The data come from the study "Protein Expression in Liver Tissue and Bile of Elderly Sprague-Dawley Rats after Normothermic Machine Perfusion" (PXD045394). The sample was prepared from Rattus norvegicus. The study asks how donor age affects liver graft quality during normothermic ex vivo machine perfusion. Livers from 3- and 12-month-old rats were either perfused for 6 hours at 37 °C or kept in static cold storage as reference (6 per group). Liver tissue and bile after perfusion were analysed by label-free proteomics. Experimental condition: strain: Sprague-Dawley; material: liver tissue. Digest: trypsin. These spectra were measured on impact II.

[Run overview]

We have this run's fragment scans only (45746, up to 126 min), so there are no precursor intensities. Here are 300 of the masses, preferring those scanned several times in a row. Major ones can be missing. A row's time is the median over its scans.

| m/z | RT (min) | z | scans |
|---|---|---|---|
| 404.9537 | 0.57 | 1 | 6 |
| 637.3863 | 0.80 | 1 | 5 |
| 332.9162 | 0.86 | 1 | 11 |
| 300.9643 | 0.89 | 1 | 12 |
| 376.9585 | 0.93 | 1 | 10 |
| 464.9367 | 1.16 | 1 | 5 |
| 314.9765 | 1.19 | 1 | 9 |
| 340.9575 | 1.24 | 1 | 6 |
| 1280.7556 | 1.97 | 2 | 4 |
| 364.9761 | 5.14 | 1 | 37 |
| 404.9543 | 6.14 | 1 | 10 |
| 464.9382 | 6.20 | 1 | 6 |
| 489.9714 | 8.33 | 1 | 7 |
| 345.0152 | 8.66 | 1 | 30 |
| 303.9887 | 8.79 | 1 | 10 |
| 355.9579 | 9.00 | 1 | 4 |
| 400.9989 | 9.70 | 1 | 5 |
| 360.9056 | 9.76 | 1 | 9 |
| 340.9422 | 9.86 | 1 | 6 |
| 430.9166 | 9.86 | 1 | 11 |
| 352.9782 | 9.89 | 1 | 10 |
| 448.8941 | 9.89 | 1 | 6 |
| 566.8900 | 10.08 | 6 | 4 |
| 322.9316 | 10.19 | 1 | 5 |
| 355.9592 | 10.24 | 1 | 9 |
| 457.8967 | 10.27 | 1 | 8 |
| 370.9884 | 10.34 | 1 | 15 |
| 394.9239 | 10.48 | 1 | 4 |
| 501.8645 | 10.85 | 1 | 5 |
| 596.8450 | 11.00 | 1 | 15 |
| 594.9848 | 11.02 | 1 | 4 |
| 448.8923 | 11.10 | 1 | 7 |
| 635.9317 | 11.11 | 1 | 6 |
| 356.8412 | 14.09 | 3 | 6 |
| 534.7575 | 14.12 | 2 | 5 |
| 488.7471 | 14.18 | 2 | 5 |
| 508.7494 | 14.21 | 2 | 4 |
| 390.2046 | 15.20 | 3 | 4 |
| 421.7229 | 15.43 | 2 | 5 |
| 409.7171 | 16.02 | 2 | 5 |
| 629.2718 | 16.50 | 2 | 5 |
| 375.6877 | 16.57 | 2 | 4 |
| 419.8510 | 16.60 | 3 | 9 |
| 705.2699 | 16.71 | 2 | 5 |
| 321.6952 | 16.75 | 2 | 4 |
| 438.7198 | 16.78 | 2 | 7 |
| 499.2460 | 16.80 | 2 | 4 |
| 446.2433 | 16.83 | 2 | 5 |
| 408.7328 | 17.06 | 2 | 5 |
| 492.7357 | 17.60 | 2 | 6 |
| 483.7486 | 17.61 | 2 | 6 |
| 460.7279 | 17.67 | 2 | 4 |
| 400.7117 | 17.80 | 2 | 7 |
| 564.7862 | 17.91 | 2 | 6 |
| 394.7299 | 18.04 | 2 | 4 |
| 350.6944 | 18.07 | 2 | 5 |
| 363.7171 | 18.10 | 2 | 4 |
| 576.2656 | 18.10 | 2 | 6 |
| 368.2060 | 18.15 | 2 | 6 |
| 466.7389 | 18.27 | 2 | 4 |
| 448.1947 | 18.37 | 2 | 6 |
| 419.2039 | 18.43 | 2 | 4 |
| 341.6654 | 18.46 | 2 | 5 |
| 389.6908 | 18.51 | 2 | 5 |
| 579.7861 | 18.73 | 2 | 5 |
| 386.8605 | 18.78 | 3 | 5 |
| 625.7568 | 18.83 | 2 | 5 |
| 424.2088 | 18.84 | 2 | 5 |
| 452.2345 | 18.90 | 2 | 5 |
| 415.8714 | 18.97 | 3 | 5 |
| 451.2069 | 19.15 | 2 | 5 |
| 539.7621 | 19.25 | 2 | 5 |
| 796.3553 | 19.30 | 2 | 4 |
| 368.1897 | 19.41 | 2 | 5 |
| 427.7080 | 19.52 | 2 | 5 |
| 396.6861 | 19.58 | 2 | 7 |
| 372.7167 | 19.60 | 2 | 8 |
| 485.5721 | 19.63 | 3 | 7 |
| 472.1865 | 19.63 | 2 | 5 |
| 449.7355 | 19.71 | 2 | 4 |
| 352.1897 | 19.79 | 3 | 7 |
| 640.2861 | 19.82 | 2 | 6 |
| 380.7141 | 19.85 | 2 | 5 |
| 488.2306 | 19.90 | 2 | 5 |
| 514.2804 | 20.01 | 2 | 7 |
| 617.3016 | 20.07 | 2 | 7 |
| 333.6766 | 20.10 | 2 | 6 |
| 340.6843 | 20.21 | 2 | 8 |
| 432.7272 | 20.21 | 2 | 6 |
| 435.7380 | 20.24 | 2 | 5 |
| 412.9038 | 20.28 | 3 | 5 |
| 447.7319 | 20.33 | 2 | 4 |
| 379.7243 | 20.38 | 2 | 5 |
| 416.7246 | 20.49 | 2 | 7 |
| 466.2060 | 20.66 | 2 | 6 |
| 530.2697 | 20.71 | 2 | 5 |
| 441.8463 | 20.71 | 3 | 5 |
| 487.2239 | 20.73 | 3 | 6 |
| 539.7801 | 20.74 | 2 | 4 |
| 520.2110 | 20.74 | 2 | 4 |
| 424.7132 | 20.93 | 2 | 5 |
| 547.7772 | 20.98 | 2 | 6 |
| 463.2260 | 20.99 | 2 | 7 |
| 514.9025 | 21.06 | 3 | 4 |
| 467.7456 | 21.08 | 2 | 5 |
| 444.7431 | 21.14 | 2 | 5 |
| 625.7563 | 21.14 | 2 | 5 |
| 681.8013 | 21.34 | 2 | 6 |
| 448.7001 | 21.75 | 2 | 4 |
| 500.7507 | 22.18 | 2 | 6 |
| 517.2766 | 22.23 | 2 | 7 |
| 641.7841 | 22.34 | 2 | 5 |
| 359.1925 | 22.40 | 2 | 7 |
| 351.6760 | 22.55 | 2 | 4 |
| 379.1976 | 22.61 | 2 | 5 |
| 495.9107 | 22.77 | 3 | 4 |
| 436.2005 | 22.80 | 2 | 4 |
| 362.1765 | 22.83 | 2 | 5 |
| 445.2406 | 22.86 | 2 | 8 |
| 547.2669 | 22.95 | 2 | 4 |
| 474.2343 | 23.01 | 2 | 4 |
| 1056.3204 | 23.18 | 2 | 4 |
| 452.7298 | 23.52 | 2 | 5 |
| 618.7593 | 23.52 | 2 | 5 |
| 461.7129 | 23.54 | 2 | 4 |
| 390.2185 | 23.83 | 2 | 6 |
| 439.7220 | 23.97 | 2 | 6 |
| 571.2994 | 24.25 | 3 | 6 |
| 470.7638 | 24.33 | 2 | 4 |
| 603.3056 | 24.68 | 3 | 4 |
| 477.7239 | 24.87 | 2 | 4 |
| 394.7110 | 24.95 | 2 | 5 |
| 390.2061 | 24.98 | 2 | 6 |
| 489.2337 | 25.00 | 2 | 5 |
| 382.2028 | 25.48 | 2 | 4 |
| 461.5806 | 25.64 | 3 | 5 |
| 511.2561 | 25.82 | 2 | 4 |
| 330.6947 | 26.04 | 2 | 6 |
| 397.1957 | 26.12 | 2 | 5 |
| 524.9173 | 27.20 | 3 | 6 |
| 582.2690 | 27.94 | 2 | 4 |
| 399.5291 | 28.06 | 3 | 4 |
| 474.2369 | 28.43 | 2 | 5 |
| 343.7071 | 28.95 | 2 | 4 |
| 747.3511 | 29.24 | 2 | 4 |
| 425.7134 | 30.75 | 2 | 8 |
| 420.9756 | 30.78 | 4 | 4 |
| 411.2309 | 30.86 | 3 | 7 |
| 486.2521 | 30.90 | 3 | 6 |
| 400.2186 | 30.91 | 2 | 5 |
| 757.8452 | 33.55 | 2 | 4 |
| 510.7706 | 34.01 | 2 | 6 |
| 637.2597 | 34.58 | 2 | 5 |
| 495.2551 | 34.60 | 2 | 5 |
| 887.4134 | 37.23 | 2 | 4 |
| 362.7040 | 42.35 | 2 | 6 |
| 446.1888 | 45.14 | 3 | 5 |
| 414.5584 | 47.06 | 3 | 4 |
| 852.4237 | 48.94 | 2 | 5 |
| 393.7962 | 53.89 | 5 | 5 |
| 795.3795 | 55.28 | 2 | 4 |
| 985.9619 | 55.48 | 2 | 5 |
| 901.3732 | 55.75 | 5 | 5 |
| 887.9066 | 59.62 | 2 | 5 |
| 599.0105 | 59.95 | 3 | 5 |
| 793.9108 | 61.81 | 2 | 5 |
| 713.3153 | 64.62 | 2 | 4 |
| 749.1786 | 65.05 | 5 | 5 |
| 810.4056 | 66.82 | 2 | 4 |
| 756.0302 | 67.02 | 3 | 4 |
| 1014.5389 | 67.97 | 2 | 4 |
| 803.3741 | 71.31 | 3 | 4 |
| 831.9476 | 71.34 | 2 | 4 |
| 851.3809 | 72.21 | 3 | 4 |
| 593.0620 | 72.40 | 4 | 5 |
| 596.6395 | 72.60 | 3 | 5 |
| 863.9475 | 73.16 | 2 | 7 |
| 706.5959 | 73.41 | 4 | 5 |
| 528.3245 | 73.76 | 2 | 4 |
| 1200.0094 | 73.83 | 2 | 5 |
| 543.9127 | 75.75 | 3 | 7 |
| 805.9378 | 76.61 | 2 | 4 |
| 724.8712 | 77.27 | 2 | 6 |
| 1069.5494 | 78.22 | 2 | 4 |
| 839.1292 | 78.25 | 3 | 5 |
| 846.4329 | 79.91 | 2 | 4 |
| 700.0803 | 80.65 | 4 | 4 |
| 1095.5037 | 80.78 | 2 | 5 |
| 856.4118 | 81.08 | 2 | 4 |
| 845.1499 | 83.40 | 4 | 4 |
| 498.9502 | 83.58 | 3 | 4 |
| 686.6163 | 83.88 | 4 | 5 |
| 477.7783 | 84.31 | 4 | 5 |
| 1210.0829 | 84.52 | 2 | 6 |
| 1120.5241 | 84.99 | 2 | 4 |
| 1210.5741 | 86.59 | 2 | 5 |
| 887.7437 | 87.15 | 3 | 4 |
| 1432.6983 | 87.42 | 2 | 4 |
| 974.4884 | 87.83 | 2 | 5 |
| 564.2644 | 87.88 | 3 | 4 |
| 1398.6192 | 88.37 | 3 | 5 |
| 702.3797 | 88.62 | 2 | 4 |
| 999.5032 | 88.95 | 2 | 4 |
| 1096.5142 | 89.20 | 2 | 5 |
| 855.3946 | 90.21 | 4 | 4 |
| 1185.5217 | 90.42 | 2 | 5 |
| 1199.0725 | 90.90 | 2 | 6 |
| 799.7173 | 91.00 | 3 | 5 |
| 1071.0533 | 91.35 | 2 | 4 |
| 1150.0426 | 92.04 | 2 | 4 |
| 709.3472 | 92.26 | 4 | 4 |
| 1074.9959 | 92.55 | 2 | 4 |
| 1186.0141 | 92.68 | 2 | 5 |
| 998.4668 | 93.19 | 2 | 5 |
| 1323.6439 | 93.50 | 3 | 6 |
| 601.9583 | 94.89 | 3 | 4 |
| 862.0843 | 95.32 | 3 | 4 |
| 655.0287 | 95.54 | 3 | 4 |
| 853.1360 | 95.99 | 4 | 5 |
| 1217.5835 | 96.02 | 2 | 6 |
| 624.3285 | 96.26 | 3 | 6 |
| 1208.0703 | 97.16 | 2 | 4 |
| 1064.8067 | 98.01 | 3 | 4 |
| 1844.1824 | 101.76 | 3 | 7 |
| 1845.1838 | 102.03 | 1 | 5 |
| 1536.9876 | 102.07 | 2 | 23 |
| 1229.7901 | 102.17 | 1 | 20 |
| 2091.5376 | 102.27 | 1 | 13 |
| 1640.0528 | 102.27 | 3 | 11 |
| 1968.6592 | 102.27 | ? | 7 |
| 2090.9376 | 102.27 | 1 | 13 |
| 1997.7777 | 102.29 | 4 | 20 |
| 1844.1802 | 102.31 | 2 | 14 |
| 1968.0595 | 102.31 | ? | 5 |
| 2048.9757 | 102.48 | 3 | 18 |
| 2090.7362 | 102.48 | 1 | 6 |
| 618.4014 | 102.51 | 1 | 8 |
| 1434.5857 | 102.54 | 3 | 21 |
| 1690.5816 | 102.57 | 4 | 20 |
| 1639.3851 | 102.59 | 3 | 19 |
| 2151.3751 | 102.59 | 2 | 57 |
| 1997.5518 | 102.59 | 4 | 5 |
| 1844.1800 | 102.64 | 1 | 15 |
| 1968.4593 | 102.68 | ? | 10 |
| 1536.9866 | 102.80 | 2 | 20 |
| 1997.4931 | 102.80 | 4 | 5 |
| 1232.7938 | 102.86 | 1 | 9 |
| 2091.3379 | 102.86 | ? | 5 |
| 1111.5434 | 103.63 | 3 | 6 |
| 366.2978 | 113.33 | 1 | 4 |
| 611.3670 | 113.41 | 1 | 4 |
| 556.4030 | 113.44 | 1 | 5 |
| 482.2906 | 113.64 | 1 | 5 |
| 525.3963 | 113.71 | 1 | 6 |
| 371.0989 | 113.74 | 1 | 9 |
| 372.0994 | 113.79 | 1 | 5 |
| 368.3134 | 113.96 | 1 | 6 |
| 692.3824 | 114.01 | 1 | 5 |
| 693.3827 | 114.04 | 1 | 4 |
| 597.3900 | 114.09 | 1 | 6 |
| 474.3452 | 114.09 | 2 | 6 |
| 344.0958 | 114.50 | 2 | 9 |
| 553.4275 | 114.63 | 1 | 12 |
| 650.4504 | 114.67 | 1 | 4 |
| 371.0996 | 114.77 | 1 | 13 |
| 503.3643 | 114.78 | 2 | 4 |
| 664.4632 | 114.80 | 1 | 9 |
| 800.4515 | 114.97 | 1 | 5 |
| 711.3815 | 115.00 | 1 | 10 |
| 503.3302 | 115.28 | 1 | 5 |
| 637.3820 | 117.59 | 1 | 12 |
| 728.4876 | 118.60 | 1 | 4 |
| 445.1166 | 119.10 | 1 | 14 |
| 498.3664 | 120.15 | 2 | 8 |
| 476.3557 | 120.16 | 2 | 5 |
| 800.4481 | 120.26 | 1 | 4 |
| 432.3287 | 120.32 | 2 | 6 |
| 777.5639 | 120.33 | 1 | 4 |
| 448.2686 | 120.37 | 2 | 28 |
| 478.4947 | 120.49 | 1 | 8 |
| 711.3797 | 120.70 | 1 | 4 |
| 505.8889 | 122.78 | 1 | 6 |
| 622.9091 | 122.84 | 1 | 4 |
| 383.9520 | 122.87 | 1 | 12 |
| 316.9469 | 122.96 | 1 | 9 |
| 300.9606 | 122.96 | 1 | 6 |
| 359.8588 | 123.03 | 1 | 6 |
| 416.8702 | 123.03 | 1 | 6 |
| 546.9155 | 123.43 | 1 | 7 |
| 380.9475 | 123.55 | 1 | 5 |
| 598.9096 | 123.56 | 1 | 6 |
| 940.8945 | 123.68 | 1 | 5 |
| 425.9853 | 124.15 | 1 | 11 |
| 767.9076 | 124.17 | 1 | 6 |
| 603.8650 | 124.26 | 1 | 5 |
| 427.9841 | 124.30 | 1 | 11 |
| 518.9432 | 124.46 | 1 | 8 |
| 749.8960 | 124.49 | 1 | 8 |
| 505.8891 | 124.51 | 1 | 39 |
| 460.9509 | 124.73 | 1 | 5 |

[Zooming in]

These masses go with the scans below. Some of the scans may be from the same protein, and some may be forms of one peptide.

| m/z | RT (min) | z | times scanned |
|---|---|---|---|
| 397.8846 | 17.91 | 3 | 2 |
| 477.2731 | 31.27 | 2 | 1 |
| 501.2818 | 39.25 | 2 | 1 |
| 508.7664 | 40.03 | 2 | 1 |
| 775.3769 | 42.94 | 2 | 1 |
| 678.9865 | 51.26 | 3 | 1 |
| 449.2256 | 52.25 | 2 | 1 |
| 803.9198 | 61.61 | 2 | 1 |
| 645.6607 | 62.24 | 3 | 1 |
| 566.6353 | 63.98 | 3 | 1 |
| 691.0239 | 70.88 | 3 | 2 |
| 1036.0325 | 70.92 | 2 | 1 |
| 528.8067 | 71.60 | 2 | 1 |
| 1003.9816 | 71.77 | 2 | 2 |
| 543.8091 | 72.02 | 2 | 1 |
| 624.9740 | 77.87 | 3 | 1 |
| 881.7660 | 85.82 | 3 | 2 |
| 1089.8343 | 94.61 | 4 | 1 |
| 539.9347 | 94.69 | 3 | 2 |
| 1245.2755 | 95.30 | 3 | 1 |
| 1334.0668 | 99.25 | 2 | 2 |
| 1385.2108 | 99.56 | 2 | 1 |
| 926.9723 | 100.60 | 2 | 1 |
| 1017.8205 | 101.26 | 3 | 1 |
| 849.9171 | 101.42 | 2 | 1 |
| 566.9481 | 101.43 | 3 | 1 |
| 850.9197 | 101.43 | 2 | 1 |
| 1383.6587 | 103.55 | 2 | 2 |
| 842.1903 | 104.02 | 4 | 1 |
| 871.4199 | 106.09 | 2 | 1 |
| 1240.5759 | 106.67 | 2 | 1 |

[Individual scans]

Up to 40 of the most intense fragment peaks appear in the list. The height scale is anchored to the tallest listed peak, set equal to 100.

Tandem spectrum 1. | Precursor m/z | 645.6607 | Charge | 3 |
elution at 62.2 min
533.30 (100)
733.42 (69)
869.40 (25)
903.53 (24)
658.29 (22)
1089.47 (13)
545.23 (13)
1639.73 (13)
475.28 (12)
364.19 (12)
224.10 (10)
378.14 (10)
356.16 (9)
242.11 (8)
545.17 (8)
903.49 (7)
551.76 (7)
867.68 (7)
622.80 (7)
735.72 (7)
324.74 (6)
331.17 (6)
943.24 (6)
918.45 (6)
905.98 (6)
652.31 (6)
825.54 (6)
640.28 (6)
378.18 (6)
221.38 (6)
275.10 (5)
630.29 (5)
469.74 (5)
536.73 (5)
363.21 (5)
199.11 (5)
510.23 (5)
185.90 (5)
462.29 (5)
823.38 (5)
Assigned peaks: y(5) at 533.30, y(7) at 733.42, y(9) at 903.53, b(6) at 658.29, b(7)++ at 378.18, b(8) at 869.40, b(10) at 1089.47, b(10)++ at 545.23, b(6)-H2O at 640.28, b(10)-NH3++ at 536.73
Possible identities: {"AQSHSFPNYGLSLGLTSR": "90%"}

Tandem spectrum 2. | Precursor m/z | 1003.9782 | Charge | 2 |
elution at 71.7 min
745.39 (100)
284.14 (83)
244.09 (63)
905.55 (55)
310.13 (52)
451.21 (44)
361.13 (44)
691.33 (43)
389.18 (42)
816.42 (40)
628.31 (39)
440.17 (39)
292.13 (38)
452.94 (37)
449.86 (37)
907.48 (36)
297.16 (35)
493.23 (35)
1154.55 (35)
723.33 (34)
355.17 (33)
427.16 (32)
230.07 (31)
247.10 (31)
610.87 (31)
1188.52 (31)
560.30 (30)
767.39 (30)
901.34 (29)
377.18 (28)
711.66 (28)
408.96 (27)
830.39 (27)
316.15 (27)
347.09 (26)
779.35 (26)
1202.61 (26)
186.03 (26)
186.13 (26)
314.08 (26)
Assigned peaks: y(6) at 745.39, y(7) at 816.42, b(4) at 493.23, y(14)-H2O++ at 830.39
Possible identities: {"ISEYINVENEAPWVTDK": "60%"}

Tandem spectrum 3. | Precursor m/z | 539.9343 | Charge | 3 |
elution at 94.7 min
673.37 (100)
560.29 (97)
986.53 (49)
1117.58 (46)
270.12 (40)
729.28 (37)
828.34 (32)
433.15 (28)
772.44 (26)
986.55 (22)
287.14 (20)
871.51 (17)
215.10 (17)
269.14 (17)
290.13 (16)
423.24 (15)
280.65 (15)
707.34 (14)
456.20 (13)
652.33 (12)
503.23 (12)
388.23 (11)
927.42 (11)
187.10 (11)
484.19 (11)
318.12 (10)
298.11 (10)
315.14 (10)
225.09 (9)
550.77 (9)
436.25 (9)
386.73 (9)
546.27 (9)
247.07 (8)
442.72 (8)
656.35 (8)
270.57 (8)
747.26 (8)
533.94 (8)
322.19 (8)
Assigned peaks: y(2) at 322.19, y(3) at 423.24, y(4) at 560.29, y(4)++ at 280.65, y(5) at 673.37, y(6) at 772.44, y(6)++ at 386.73, y(7) at 871.51, y(7)++ at 436.25, y(8) at 986.55, y(9) at 1117.58, y(10)++ at 652.33, b(2) at 315.14, y(5)-NH3 at 656.35, y(9)-NH3++ at 550.77, b(2)-NH3 at 298.11, b(3)-NH3 at 484.19, b(5)-H2O at 729.28, b(6)-H2O at 828.34, b(7)-H2O at 927.42, a(2) at 287.14, precursor-H2O+++ at 533.94, internal DV at 215.10, internal MD at 247.07, internal WM-CO at 290.13, internal WM at 318.12
Possible identities: {"QWWMDVVLHTFR": "99%"}

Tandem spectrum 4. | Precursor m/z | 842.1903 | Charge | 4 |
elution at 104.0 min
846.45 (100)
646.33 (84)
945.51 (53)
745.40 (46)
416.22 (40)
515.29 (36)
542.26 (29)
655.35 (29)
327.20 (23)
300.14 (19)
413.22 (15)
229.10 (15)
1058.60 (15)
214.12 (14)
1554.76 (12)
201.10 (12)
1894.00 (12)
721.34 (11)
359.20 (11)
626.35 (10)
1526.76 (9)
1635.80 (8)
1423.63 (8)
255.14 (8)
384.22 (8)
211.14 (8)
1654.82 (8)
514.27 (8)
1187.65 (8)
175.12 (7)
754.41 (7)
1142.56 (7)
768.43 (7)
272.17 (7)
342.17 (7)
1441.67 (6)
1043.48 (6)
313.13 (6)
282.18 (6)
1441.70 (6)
Assigned peaks: y(1) at 175.12, y(2) at 272.17, y(3) at 359.20, y(4) at 416.22, y(5) at 515.29, y(6) at 646.33, y(7) at 745.40, y(8) at 846.45, y(9) at 945.51, y(10) at 1058.60, y(11) at 1187.65, b(2) at 214.12, b(3) at 327.20, b(6) at 626.35, b(10) at 1142.56, b(13) at 1441.67, b(13)++ at 721.34, b(14) at 1554.76, y(2)-NH3 at 255.14, y(3)-NH3 at 342.17, b(13)-H2O at 1423.63, b(15)-H2O at 1635.80, a(14) at 1526.76, internal PM-CO at 201.10, internal LP at 211.14, internal PM at 229.10, internal PMA at 300.14, internal LPMA at 413.22, internal PMALE at 542.26, internal PMALEL at 655.35
Possible identities: {"VNLIGEHTDYNQGLVLPMALELVTVMVGSPR": "99%"}

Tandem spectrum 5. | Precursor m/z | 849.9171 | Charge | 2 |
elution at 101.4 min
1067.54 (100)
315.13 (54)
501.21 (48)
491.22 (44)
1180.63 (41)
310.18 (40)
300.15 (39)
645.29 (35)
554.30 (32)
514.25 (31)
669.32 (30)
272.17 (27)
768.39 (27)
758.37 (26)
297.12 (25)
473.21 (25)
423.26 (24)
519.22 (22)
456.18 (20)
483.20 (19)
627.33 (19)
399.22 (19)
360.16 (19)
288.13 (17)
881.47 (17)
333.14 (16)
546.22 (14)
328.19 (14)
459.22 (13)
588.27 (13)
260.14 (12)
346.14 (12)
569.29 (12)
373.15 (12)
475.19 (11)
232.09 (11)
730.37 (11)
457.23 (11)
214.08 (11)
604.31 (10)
Assigned peaks: y(2) at 310.18, y(3) at 423.26, y(4) at 554.30, y(5) at 669.32, y(6) at 768.39, y(7) at 881.47, y(9) at 1067.54, y(10) at 1180.63, b(3) at 232.09, b(4) at 333.14, b(5) at 519.22, b(3)-H2O at 214.08, b(4)-H2O at 315.13, b(5)-H2O at 501.21, a(5) at 491.22, internal TW-CO at 260.14, internal TW at 288.13, internal IGE at 300.15, internal IVD at 328.19, internal VDM at 346.14, internal DMI at 360.16, internal GEIV at 399.22, internal EIVD at 457.23, internal IVDM at 459.22
Possible identities: {"SGSTWIGEIVDMIYK": "99%"}

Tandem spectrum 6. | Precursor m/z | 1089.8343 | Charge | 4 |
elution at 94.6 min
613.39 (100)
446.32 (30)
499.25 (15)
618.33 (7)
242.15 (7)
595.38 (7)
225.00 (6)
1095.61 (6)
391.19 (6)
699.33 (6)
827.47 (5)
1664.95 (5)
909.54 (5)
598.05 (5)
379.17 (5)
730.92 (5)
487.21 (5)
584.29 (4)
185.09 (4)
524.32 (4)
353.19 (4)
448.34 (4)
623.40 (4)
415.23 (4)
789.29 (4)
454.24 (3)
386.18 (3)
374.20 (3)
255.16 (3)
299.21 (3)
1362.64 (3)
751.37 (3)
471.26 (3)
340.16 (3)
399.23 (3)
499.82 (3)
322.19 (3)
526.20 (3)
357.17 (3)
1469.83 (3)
Assigned peaks: y(4) at 524.32, y(5) at 623.40, y(8) at 909.54, y(9) at 1095.61, b(3) at 242.15, b(5) at 499.25, a(5) at 471.26
Possible identities: {"AAVEQVPVEPYKIPLSQAEVIQEGSDVTLVAWGTQVHVIR": "60%"}

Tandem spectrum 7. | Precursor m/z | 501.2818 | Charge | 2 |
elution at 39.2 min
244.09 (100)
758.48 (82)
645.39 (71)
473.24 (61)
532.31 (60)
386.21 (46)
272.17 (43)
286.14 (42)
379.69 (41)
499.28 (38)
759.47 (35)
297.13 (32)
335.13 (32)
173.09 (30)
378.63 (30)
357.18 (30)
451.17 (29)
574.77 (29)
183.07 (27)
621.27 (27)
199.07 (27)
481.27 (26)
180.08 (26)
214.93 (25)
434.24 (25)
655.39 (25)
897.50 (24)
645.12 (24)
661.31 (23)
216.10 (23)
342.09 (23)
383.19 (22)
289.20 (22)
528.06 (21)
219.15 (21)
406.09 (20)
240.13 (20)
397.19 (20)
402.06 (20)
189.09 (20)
Assigned peaks: y(5) at 532.31, y(6) at 645.39, y(7) at 758.48, b(2) at 244.09, b(3) at 357.18, a(2) at 216.10, internal LSNA at 386.21
Possible identities: {"NEILSNALK": "55%"}

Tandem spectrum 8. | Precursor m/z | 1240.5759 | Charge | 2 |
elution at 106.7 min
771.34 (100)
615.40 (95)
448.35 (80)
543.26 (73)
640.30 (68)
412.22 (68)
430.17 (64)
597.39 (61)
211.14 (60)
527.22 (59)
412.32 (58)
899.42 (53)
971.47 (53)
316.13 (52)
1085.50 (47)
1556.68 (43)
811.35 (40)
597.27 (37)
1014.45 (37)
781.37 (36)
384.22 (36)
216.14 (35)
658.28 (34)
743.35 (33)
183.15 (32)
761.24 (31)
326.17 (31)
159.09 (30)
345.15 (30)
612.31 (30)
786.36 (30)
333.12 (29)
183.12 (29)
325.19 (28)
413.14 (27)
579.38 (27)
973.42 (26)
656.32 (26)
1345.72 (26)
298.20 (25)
Assigned peaks: b(2) at 316.13, b(3) at 430.17, b(4) at 527.22, b(5) at 640.30, b(6) at 771.34, b(8) at 1014.45, b(9) at 1085.50, b(14) at 1556.68, b(3)-NH3 at 413.14, b(7)-NH3 at 811.35, a(5) at 612.31, a(6) at 743.35, internal NPL at 325.19, internal SNM at 333.12, internal WAS at 345.15, internal PLSN at 412.22, internal PLSNM at 543.26, internal PLMGWA at 656.32, immonium W at 159.09
Possible identities: {"WENPLMGWASTADPLSNMVLTF": "80%"}

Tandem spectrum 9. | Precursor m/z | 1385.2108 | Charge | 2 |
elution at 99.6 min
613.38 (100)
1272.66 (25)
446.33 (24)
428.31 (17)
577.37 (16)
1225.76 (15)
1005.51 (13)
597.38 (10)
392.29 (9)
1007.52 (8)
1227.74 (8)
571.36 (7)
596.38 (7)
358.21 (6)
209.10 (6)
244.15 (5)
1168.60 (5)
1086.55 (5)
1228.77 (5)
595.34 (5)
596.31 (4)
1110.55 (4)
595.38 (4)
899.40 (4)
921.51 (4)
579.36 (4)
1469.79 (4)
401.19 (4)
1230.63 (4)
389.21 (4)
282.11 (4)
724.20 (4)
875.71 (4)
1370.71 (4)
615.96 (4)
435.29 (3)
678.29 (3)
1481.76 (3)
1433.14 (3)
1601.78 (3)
Assigned peaks: y(8) at 1005.51, y(11) at 1272.66, b(3) at 389.21, b(10) at 1168.60
Possible identities: {"LQFPLPSAQWSLEPGIPQWANYVK": "60%"}

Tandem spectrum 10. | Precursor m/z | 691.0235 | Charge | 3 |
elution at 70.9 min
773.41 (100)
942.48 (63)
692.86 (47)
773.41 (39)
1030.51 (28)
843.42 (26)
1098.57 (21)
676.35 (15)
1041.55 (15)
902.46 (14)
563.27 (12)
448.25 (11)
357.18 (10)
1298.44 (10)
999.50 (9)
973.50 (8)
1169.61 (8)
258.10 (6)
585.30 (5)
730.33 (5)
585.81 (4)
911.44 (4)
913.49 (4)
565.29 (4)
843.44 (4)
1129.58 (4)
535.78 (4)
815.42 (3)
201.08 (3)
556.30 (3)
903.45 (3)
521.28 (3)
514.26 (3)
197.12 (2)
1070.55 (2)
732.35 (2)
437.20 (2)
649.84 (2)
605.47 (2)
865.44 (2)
Assigned peaks: y(4) at 448.25, y(5) at 563.27, y(6) at 676.35, y(7) at 773.41, y(8) at 902.46, y(9) at 973.50, y(10) at 1030.51, y(11) at 1129.58, y(11)++ at 565.29, b(7) at 730.33, b(8) at 843.42, b(9) at 942.48, b(10) at 1041.55, b(10)++ at 521.28, b(11) at 1098.57, b(12) at 1169.61, b(13)++ at 649.84, a(8) at 815.42, internal VGAE at 357.18
Possible identities: {"AVGMHSFLVVGAEPLDSSVR": "99%"}

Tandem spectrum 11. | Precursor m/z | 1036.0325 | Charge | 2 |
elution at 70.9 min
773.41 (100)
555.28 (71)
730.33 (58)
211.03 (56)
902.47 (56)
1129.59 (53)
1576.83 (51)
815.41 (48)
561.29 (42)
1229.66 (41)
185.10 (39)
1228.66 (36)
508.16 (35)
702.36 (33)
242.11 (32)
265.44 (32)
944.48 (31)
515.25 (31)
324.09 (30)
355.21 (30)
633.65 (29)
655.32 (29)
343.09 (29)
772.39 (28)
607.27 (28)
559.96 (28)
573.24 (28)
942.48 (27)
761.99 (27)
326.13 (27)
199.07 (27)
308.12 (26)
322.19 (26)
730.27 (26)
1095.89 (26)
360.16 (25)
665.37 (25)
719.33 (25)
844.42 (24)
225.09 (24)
Same neutral mass as scan 10, at another charge and at about the same time. The peaks in common include scan 10's b(7), b(9), y(7), y(8) and y(11).
Assigned peaks: y(7) at 773.41, y(8) at 902.47, y(11) at 1129.59, y(12) at 1228.66, b(7) at 730.33, b(9) at 942.48, internal GMH at 326.13, y(12) isotope at 1229.66
Possible identities: {"AVGMHSFLVVGAEPLDSSVR": "90%"}

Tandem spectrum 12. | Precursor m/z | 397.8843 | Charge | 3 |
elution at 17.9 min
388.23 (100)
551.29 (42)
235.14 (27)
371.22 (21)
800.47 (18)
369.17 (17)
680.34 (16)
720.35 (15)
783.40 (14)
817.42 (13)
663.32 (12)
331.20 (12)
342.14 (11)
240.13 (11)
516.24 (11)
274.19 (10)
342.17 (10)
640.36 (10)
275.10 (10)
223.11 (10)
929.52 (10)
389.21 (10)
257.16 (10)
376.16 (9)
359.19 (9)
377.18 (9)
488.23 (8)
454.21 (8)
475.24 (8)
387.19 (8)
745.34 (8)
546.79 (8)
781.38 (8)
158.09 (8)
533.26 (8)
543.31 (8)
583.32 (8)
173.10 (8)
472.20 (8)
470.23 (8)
Assigned peaks: nothing assigned
Possible identities: unidentified

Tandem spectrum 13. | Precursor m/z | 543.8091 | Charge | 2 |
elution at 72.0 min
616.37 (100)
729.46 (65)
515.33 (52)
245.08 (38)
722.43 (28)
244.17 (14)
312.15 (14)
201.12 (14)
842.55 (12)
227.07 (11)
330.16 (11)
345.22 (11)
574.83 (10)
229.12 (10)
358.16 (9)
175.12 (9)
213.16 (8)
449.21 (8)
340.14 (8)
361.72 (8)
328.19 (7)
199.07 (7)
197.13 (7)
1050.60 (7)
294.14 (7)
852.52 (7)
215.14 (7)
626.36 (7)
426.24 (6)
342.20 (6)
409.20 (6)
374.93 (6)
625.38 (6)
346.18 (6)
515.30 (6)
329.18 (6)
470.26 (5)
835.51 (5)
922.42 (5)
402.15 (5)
Assigned peaks: y(1) at 175.12, y(3) at 345.22, y(5) at 515.33, y(6) at 616.37, y(7) at 729.46, y(8) at 842.55, b(2) at 245.08, b(3) at 358.16, y(3)-NH3 at 328.19, b(2)-H2O at 227.07, b(3)-H2O at 340.14, a(3) at 330.16, internal LT-H2O at 197.13, internal LT at 215.14, internal DI at 229.12, internal DIL at 342.20
Possible identities: {"EDILTGLGLR": "99%"}

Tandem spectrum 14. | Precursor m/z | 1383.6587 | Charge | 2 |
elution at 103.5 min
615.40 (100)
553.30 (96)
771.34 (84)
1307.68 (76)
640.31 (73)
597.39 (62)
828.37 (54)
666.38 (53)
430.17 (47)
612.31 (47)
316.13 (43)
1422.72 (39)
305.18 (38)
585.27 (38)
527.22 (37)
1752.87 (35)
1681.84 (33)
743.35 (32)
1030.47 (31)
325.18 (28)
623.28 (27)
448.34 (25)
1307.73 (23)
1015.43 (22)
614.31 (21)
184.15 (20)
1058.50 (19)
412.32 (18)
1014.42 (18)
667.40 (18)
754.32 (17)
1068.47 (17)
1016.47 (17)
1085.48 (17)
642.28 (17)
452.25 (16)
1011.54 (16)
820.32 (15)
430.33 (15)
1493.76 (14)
Assigned peaks: y(3) at 305.18, y(4) at 452.25, y(5) at 553.30, y(6) at 666.38, y(12) at 1307.68, y(13) at 1422.72, y(14) at 1493.76, y(16) at 1681.84, y(17) at 1752.87, b(2) at 316.13, b(3) at 430.17, b(4) at 527.22, b(5) at 640.31, b(6) at 771.34, b(7) at 828.37, b(9) at 1085.48, b(5)-NH3 at 623.28, b(6)-NH3 at 754.32, b(9)-NH3 at 1068.47, a(5) at 612.31, a(6) at 743.35, internal NPL at 325.18
Possible identities: {"WENPLMGWASTADPLSNMVLTFSAK": "99%"}

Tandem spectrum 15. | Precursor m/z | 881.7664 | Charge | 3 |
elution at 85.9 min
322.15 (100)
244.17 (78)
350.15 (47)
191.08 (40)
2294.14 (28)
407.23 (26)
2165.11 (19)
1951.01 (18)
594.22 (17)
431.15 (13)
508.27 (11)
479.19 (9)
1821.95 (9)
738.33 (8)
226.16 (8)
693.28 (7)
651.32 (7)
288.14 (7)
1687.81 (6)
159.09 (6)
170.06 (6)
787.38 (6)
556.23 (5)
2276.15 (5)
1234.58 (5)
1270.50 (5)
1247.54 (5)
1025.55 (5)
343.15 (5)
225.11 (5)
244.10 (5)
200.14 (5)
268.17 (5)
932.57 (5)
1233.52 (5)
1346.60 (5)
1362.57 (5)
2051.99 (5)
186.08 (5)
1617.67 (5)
Assigned peaks: y(2) at 244.17, y(3) at 407.23, y(4) at 508.27, y(8) at 932.57, y(16) at 1821.95, y(17) at 1951.01, y(18)++ at 1025.55, y(19) at 2165.11, y(20) at 2294.14, b(2) at 350.15, b(3) at 479.19, b(4) at 594.22, b(5) at 693.28, y(20)-H2O at 2276.15, a(2) at 322.15, internal WED at 431.15, immonium W at 159.09
Possible identities: {"YWEDVETFSARPDDLLVVTYPK": "90%"}

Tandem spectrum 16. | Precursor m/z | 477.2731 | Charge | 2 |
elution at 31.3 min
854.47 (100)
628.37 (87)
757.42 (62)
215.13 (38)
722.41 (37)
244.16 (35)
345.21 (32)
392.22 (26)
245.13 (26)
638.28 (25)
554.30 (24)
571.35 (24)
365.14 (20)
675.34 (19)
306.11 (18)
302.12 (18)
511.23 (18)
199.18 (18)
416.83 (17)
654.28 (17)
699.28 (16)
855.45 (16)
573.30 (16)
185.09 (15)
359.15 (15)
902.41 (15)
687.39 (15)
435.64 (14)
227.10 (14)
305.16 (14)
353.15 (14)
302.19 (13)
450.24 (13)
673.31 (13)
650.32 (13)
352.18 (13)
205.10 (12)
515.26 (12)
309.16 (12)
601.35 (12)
Assigned peaks: y(5) at 571.35, y(6) at 628.37, y(7) at 757.42, y(8) at 854.47
Possible identities: {"VPEGSVIPR": "98%"}

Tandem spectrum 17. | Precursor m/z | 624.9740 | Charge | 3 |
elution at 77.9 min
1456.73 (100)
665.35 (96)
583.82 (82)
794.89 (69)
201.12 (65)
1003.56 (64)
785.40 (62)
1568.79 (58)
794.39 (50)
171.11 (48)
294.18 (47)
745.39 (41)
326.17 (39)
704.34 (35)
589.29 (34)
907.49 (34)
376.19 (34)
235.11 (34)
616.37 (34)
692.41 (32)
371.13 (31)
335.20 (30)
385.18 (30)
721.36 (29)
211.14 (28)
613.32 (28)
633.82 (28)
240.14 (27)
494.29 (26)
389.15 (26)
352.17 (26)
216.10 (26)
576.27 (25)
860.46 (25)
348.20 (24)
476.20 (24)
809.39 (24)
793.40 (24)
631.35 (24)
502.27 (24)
Assigned peaks: y(2) at 294.18, y(4) at 494.29, y(5) at 631.35, y(10)++ at 583.82, y(11)++ at 665.35, y(13)++ at 794.39, y(12)-NH3++ at 721.36, y(13)-H2O++ at 785.40, y(13)++ isotope at 794.89
Possible identities: {"GDLEEYGHDLLHTVFK": "90%"}

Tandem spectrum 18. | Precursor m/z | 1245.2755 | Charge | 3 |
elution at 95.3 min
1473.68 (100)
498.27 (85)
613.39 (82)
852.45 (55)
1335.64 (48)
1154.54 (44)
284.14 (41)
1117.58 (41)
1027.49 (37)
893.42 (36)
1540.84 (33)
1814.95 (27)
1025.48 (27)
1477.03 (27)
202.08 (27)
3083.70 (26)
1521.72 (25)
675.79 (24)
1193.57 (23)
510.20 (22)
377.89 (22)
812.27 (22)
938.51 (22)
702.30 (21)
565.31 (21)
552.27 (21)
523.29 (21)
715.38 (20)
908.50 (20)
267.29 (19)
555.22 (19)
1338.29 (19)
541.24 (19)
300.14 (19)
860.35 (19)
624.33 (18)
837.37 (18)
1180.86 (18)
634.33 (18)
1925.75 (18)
Assigned peaks: y(4) at 498.27, y(8) at 1027.49, y(11) at 1473.68, b(6) at 565.31, b(9) at 852.45, b(12) at 1117.58, b(19) at 1814.95, y(22)-H2O++ at 1335.64, b(7)-H2O at 634.33
Possible identities: {"TVHGAVSVTPPAPTLLSGEPWYPWYSWQQPPER": "60%"}

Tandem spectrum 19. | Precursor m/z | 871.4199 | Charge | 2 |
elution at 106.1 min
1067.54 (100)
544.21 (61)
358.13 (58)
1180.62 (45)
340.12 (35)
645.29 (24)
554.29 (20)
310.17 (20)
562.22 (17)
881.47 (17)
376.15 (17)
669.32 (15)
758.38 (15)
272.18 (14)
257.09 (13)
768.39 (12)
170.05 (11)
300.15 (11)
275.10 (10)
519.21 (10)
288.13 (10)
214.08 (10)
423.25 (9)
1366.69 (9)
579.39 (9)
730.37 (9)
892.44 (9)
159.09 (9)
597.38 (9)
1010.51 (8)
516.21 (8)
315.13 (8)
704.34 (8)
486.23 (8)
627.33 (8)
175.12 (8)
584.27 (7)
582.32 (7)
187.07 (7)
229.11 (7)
Relative to scan 5, the neutral mass is about 43.01 Da heavier. The peaks in common include that scan's y(2), y(3), y(4), y(5), y(6), y(7), y(9) and y(10). Shifted by that mass: scan 5's b(3) to 275.10, b(4) to 376.15, b(5) to 562.22.
Assigned peaks: y(2) at 310.17, y(3) at 423.25, y(4) at 554.29, y(5) at 669.32, y(6) at 768.39, y(7) at 881.47, y(8) at 1010.51, y(9) at 1067.54, y(10) at 1180.62, y(11) at 1366.69, b(3) at 275.10, b(4) at 376.15, b(5) at 562.22, b(2)-H2O at 170.05, b(3)-H2O at 257.09, b(4)-H2O at 358.13, b(5)-H2O at 544.21, internal TW at 288.13, internal IGE at 300.15, immonium W at 159.09
Possible identities: {"[Carbamyl]-SGSTWIGEIVDMIYK": "90%"}

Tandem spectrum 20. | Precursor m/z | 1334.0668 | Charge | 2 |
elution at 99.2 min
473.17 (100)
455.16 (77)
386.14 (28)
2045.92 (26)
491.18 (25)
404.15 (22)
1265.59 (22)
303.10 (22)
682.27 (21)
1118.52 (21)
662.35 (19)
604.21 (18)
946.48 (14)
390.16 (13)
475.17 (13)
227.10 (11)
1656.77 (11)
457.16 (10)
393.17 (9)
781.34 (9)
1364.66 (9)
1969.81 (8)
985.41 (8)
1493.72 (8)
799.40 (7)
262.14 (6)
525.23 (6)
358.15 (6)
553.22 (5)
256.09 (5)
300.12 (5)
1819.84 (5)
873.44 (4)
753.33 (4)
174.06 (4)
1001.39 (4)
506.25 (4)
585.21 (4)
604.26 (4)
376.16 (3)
Assigned peaks: y(2) at 262.14, y(4) at 506.25, y(6) at 662.35, y(8) at 946.48, y(10) at 1118.52, y(11) at 1265.59, y(12) at 1364.66, y(13) at 1493.72, y(14) at 1656.77, y(15) at 1819.84, y(17) at 2045.92, b(1) at 174.06, b(2) at 303.10, b(3) at 404.15, b(4) at 491.18, b(3)-H2O at 386.14, b(4)-H2O at 473.17, b(5)-H2O at 604.21, a(3) at 376.16, internal PE at 227.10, internal PEY at 390.16, internal PEYY at 553.22, internal PEYYE at 682.27, internal PEYYEV at 781.34
Possible identities: {"[Acetyl]-METSMPEYYEVFGDFHGVLMDK": "99%"}

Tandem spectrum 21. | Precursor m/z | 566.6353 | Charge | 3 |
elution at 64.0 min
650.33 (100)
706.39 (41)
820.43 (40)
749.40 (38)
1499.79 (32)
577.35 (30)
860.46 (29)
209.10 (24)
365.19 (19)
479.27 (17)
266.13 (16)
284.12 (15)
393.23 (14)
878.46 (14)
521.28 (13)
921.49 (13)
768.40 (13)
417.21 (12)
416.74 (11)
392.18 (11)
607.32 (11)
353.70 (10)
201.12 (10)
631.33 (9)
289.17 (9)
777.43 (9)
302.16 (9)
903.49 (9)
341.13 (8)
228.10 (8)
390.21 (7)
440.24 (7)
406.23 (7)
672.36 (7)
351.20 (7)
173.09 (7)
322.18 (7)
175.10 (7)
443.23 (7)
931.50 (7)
Assigned peaks: y(2) at 322.18, y(3) at 393.23, y(4) at 521.28, y(5) at 650.33, y(6) at 749.40, y(7) at 820.43, y(8) at 921.49, b(2) at 209.10, b(4) at 365.19, b(6) at 577.35, b(6)++ at 289.17, b(7) at 706.39, b(7)++ at 353.70, b(8) at 777.43, b(9) at 878.46, b(9)-H2O at 860.46, b(10)-H2O at 931.50, internal AT at 173.09
Possible identities: {"AHGVLVEATAVEQAFR": "99%"}

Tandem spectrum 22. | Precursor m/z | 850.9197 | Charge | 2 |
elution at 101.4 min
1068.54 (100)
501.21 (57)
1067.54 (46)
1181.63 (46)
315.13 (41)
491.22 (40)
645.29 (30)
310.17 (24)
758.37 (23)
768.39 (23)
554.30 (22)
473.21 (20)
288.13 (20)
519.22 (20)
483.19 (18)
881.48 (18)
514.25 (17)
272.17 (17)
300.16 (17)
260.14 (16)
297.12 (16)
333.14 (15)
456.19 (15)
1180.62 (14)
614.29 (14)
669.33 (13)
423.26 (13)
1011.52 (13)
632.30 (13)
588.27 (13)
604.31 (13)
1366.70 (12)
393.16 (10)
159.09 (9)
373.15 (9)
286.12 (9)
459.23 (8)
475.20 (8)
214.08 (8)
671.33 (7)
Assigned peaks: y(2) at 310.17, y(3) at 423.26, y(4) at 554.30, y(5) at 669.33, y(6) at 768.39, y(7) at 881.48, y(9) at 1067.54, y(10) at 1180.62, y(11) at 1366.70, b(4) at 333.14, b(5) at 519.22, b(6) at 632.30, b(4)-H2O at 315.13, b(5)-H2O at 501.21, b(6)-H2O at 614.29, a(5) at 491.22, a(6) at 604.31, internal IGE at 300.16, internal IVDM at 459.23, immonium W at 159.09, y(9) isotope at 1068.54, y(10) isotope at 1181.63
Possible identities: {"SGSTWIGEIVDMIYK via the M+2 peak": "99%"}

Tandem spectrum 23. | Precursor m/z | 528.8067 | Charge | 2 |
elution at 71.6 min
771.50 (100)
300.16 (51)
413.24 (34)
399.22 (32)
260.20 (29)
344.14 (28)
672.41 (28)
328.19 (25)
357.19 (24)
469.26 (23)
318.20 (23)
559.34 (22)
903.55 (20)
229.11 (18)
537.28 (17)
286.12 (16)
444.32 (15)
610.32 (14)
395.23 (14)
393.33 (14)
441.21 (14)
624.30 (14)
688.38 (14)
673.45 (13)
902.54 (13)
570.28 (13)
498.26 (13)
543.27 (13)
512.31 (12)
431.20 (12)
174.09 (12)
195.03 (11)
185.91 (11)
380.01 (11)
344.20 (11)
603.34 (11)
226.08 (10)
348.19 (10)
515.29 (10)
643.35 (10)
Assigned peaks: y(2) at 260.20, y(4) at 444.32, y(5) at 559.34, y(7) at 771.50, y(8) at 902.54, b(3) at 286.12, internal LDA at 300.16, internal VLD at 328.19, internal MVL at 344.20, internal LDAL at 413.24
Possible identities: {"GPMVLDALIK": "99%"}

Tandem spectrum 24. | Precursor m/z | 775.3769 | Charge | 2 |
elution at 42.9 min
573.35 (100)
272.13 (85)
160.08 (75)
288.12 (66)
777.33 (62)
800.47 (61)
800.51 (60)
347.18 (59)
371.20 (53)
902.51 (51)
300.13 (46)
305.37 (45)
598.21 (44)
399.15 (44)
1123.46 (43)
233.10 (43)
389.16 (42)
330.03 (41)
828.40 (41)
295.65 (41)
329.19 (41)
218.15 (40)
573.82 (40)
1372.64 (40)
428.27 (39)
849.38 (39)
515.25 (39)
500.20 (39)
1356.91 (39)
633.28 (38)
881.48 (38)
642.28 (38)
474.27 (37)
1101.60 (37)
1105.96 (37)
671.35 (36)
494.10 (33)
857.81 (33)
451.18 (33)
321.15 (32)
Assigned peaks: y(4) at 474.27, y(5) at 573.35, y(7) at 800.47, y(10) at 1101.60, b(2) at 233.10
Possible identities: {"MTSEAETNIVAVER": "90%"}

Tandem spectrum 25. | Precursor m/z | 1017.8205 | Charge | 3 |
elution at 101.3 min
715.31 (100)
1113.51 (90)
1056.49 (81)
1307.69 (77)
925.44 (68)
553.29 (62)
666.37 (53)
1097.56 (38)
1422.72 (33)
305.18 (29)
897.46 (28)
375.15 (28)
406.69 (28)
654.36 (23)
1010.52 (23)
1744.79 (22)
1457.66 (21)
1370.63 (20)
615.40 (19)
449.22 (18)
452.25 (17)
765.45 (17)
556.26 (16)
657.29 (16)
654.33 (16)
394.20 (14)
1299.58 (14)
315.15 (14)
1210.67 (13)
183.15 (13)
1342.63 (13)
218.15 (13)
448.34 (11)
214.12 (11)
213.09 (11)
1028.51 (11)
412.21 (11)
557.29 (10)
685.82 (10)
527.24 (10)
Against scan 14, the neutral mass is about 285.14 Da heavier. Recurring here: that scan's y(3), y(4), y(5), y(6), y(12) and y(13). Shifted by that mass: that scan's b(3) to 715.31 (b(5) here), b(5) to 925.44 (b(7) here), b(6) to 1056.49 (b(8) here), b(7) to 1113.51 (b(9) here), b(9) to 1370.63 (b(11) here).
Assigned peaks: y(2) at 218.15, y(3) at 305.18, y(4) at 452.25, y(5) at 553.29, y(6) at 666.37, y(7) at 765.45, y(9) at 1010.52, y(10) at 1097.56, y(11) at 1210.67, y(12) at 1307.69, y(12)++ at 654.36, y(13) at 1422.72, b(5) at 715.31, b(6)++ at 406.69, b(7) at 925.44, b(8) at 1056.49, b(9) at 1113.51, b(10) at 1299.58, b(11) at 1370.63, b(11)++ at 685.82, b(12) at 1457.66, b(15) at 1744.79, a(7) at 897.46, a(11) at 1342.63, internal MGW at 375.15
Possible identities: {"ERWENPLMGWASTADPLSNMVLTFSAK": "99%"}

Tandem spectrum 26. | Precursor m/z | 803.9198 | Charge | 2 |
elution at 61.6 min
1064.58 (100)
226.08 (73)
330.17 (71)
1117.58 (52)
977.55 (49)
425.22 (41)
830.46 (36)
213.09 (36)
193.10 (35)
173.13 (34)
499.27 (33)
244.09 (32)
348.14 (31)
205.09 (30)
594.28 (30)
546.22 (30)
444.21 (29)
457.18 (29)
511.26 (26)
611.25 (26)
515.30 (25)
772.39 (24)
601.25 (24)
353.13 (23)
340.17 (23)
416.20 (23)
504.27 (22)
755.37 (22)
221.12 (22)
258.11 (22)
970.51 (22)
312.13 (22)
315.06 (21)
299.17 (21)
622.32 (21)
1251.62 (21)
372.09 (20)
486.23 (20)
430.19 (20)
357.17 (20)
Assigned peaks: y(10) at 977.55, y(11) at 1064.58, b(3) at 330.17, b(4) at 444.21, a(2) at 173.13, internal GGAL at 299.17, internal ENVS at 430.19
Possible identities: {"SIENVSFGSGGALLQK": "60%"}

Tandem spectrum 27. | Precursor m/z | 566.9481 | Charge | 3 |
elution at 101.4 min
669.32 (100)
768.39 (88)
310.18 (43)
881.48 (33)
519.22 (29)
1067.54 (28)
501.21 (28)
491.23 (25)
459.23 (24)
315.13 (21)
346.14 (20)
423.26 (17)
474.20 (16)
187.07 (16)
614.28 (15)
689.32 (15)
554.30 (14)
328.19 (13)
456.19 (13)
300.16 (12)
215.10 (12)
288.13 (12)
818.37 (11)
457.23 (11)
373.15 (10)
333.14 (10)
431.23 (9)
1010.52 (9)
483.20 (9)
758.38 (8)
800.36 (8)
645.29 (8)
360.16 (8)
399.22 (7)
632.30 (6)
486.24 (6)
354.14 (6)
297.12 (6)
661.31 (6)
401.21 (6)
Same neutral mass as scan 5, at another charge and at about the same time. Recurring here: scan 5's b(5), y(2), y(3), y(4), y(5), y(6), y(7) and y(9).
Assigned peaks: y(2) at 310.18, y(3) at 423.26, y(4) at 554.30, y(5) at 669.32, y(6) at 768.39, y(7) at 881.48, y(8) at 1010.52, y(9) at 1067.54, b(4) at 333.14, b(5) at 519.22, b(6) at 632.30, b(7) at 689.32, b(8) at 818.37, b(4)-H2O at 315.13, b(5)-H2O at 501.21, b(6)-H2O at 614.28, b(8)-H2O at 800.36, a(5) at 491.23, internal GE at 187.07, internal TW at 288.13, internal IGE at 300.16, internal IVD at 328.19, internal VDM at 346.14, internal DMI at 360.16, internal GEIV at 399.22, internal IVDM at 459.23, internal WIGE at 486.24
Possible identities: {"SGSTWIGEIVDMIYK": "99%"}

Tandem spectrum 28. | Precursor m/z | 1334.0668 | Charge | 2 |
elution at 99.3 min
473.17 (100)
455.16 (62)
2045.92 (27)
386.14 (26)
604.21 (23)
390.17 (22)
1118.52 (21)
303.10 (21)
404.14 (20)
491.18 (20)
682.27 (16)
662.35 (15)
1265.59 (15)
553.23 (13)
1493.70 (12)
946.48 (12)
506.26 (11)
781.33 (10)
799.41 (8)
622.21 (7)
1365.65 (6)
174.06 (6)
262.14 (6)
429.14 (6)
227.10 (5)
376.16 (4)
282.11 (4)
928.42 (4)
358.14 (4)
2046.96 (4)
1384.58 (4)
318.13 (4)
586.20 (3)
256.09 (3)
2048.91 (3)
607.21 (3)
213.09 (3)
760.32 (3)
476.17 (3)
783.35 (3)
Same precursor as scan 20 and at about the same time. The peaks in common include scan 20's y(2), y(4), y(6), y(8), y(10), y(11), y(13) and y(17).
Assigned peaks: y(2) at 262.14, y(4) at 506.26, y(6) at 662.35, y(7) at 799.41, y(8) at 946.48, y(10) at 1118.52, y(11) at 1265.59, y(13) at 1493.70, y(17) at 2045.92, b(1) at 174.06, b(2) at 303.10, b(3) at 404.14, b(4) at 491.18, b(5) at 622.21, b(3)-H2O at 386.14, b(4)-H2O at 473.17, b(5)-H2O at 604.21, a(3) at 376.16, internal PE at 227.10, internal ETS at 318.13, internal MPE at 358.14, internal PEY at 390.17, internal PEYY at 553.23, internal PEYYE at 682.27, internal PEYYEV at 781.33
Possible identities: {"[Acetyl]-METSMPEYYEVFGDFHGVLMDK": "99%"}

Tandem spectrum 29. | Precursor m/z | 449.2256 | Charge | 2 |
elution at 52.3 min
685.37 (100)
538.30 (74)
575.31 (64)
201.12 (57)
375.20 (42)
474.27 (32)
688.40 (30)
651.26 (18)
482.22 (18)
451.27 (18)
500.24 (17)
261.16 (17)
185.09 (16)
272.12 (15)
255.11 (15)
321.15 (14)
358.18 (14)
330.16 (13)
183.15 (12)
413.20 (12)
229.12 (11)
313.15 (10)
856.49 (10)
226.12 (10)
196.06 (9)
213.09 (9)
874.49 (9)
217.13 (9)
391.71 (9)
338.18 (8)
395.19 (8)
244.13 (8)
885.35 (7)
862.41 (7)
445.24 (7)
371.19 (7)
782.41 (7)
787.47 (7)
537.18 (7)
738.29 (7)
Assigned peaks: y(2) at 338.18, y(3) at 451.27, y(4) at 538.30, y(5) at 685.37, y(6) at 782.41, y(6)++ at 391.71, b(2) at 213.09, y(2)-NH3 at 321.15, a(2) at 185.09
Possible identities: {"DPFSLYR": "99%"}

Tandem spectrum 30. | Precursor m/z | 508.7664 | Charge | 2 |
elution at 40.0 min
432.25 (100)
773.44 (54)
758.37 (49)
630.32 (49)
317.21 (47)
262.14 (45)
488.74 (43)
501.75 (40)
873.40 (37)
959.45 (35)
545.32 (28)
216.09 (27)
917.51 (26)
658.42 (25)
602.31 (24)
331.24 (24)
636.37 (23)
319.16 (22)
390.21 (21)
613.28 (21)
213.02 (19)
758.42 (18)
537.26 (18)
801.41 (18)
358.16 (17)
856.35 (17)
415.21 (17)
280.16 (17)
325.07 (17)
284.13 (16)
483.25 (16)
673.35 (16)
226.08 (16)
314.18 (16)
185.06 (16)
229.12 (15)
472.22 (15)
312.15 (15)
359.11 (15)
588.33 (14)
Assigned peaks: y(3) at 317.21, y(4) at 432.25, y(5) at 545.32, y(6) at 658.42, y(7) at 773.44, b(3) at 359.11, y(4)-NH3 at 415.21, b(2)-H2O at 226.08, a(2) at 216.09, internal EDL at 358.16
Possible identities: {"NEDLIN[Deamidated]GIK": "98%"}

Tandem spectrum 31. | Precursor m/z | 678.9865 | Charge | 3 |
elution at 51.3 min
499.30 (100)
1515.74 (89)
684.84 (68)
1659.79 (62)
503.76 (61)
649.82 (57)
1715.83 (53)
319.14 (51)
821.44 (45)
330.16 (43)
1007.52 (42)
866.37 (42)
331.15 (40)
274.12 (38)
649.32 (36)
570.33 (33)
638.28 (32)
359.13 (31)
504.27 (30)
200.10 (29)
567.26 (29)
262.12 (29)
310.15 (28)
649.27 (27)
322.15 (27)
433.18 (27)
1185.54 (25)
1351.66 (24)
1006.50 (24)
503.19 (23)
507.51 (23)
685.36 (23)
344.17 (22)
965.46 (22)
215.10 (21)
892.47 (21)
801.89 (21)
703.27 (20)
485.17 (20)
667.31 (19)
Assigned peaks: y(5) at 499.30, y(6) at 570.33, y(9) at 821.44, y(10) at 892.47, y(12)++ at 503.76, y(15)++ at 649.32, y(16)++ at 684.84, y(17) at 1515.74, y(18)++ at 801.89, y(19) at 1659.79, b(3) at 319.14, b(5) at 433.18, y(16)-NH3 at 1351.66, b(4)-NH3 at 359.13, b(6)-NH3 at 503.19, b(7)-H2O at 649.27, internal NF at 262.12, y(15)++ isotope at 649.82
Possible identities: {"GNFGGSFAGSFGGAGGHAPGVAR": "99%"}

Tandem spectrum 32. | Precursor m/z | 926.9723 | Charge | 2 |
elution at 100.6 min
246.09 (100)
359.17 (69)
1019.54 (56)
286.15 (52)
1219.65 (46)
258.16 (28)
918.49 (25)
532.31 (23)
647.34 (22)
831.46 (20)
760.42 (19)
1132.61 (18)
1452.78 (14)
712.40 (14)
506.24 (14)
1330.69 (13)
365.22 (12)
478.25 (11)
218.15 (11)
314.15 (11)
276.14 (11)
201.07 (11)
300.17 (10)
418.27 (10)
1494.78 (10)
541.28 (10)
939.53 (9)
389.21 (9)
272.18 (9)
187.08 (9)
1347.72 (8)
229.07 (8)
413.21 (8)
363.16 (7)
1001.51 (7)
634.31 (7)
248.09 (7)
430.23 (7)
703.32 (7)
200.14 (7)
Assigned peaks: y(2) at 218.15, y(4) at 418.27, y(5) at 532.31, y(6) at 647.34, y(7) at 760.42, y(8) at 831.46, y(9) at 918.49, y(10) at 1019.54, y(11) at 1132.61, y(12) at 1219.65, y(13) at 1347.72, y(14) at 1494.78, b(2) at 246.09, b(3) at 359.17, b(4) at 506.24, b(5) at 634.31, y(2)-H2O at 200.14, y(10)-H2O at 1001.51, y(13)-NH3 at 1330.69, b(2)-NH3 at 229.07, b(6)-H2O at 703.32, a(4) at 478.25, internal FQ at 276.14, internal QSIT at 430.23
Possible identities: {"MNLFQSITSALDNSLAK": "99%"}

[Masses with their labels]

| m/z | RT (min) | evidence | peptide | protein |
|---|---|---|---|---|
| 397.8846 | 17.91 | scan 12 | unassigned | - |
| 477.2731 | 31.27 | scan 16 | VPEGSVIPR | Nampt |
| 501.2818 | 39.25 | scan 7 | NEILSNALK (uncertain) | Hnrnpm, if the peptide is right |
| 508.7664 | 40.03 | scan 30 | NEDLIN[Deamidated]GIK | Sult1e1 |
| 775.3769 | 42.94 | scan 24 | MTSEAETNIVAVER | Abcc2 |
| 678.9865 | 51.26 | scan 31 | GNFGGSFAGSFGGAGGHAPGVAR | Hnrnpm |
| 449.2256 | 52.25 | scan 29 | DPFSLYR | Sdhb |
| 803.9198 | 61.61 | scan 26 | SIENVSFGSGGALLQK (uncertain) | Nampt, if the peptide is right |
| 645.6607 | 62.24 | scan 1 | AQSHSFPNYGLSLGLTSR | Hdhd3 |
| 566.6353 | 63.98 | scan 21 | AHGVLVEATAVEQAFR | Hdhd3 |
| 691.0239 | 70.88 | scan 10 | AVGMHSFLVVGAEPLDSSVR | Hdhd3 |
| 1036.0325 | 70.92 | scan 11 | AVGMHSFLVVGAEPLDSSVR | Hdhd3 |
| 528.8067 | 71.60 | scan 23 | GPMVLDALIK | Sdhb |
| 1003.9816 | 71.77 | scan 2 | ISEYINVENEAPWVTDK (uncertain) | Abcc2, if the peptide is right |
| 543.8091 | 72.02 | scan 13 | EDILTGLGLR | Hdhd3 |
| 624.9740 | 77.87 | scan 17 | GDLEEYGHDLLHTVFK | Nampt |
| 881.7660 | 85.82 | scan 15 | YWEDVETFSARPDDLLVVTYPK | Sult1e1 |
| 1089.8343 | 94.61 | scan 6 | AAVEQVPVEPYKIPLSQAEVIQEGSDVTLVAWGTQVHVIR (uncertain) | Bckdhb, if the peptide is right |
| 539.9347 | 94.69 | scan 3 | QWWMDVVLHTFR | Hdhd3 |
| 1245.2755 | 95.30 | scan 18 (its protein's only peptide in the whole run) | TVHGAVSVTPPAPTLLSGEPWYPWYSWQQPPER (uncertain) | Mrps18b, if the peptide is right (rests on one peptide) |
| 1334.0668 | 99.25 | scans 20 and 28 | [Acetyl]-METSMPEYYEVFGDFHGVLMDK | Sult1e1 |
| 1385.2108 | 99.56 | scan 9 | LQFPLPSAQWSLEPGIPQWANYVK (uncertain) | Galk1, if the peptide is right |
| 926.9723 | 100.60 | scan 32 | MNLFQSITSALDNSLAK | Bckdhb |
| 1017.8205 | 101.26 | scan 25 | ERWENPLMGWASTADPLSNMVLTFSAK | Ndufs4 |
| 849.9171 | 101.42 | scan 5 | SGSTWIGEIVDMIYK | Sult1e1 |
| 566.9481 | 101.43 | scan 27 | SGSTWIGEIVDMIYK | Sult1e1 |
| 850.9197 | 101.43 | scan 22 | SGSTWIGEIVDMIYK via the M+2 peak | Sult1e1 |
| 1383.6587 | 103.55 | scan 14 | WENPLMGWASTADPLSNMVLTFSAK | Ndufs4 |
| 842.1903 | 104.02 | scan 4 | VNLIGEHTDYNQGLVLPMALELVTVMVGSPR | Galk1 |
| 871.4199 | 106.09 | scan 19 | [Carbamyl]-SGSTWIGEIVDMIYK | Sult1e1 |
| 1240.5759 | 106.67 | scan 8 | WENPLMGWASTADPLSNMVLTF (uncertain) | Ndufs4, if the peptide is right |

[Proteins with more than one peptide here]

- Scans 1, 3, 10, 11, 13 and 21: 5 peptides of Haloacid dehalogenase-like hydrolase domain-containing protein 3 (Hdhd3, A6J7V3). These scans cover residues 35-50, 55-84, 142-151 and 203-222 of its 251 residues.
- Scans 5, 15, 19, 20, 22, 27, 28 and 30: 4 peptides of Sulfotransferase 1E1 (Sult1e1, P52844). These scans cover residues 1-22, 27-63 and 86-94 of its 295 residues.
- Scans 14 and 25: 2 peptides of NADH dehydrogenase [ubiquinone] iron-sulfur protein 4, mitochondrial (Ndufs4, Q5XIF3). These scans cover residues 105-131 of its 175 residues. Scan 8 may belong here too.
- Scans 16 and 17: 2 peptides of Nicotinamide phosphoribosyltransferase (Nampt, Q80Z29). These scans cover residues 119-127 and 448-463 of its 491 residues. Scan 26 may belong here too.
- Scans 23 and 29: 2 peptides of Succinate dehydrogenase [ubiquinone] iron-sulfur subunit, mitochondrial (Sdhb, P21913). These scans cover residues 71-80 and 238-244 of its 282 residues.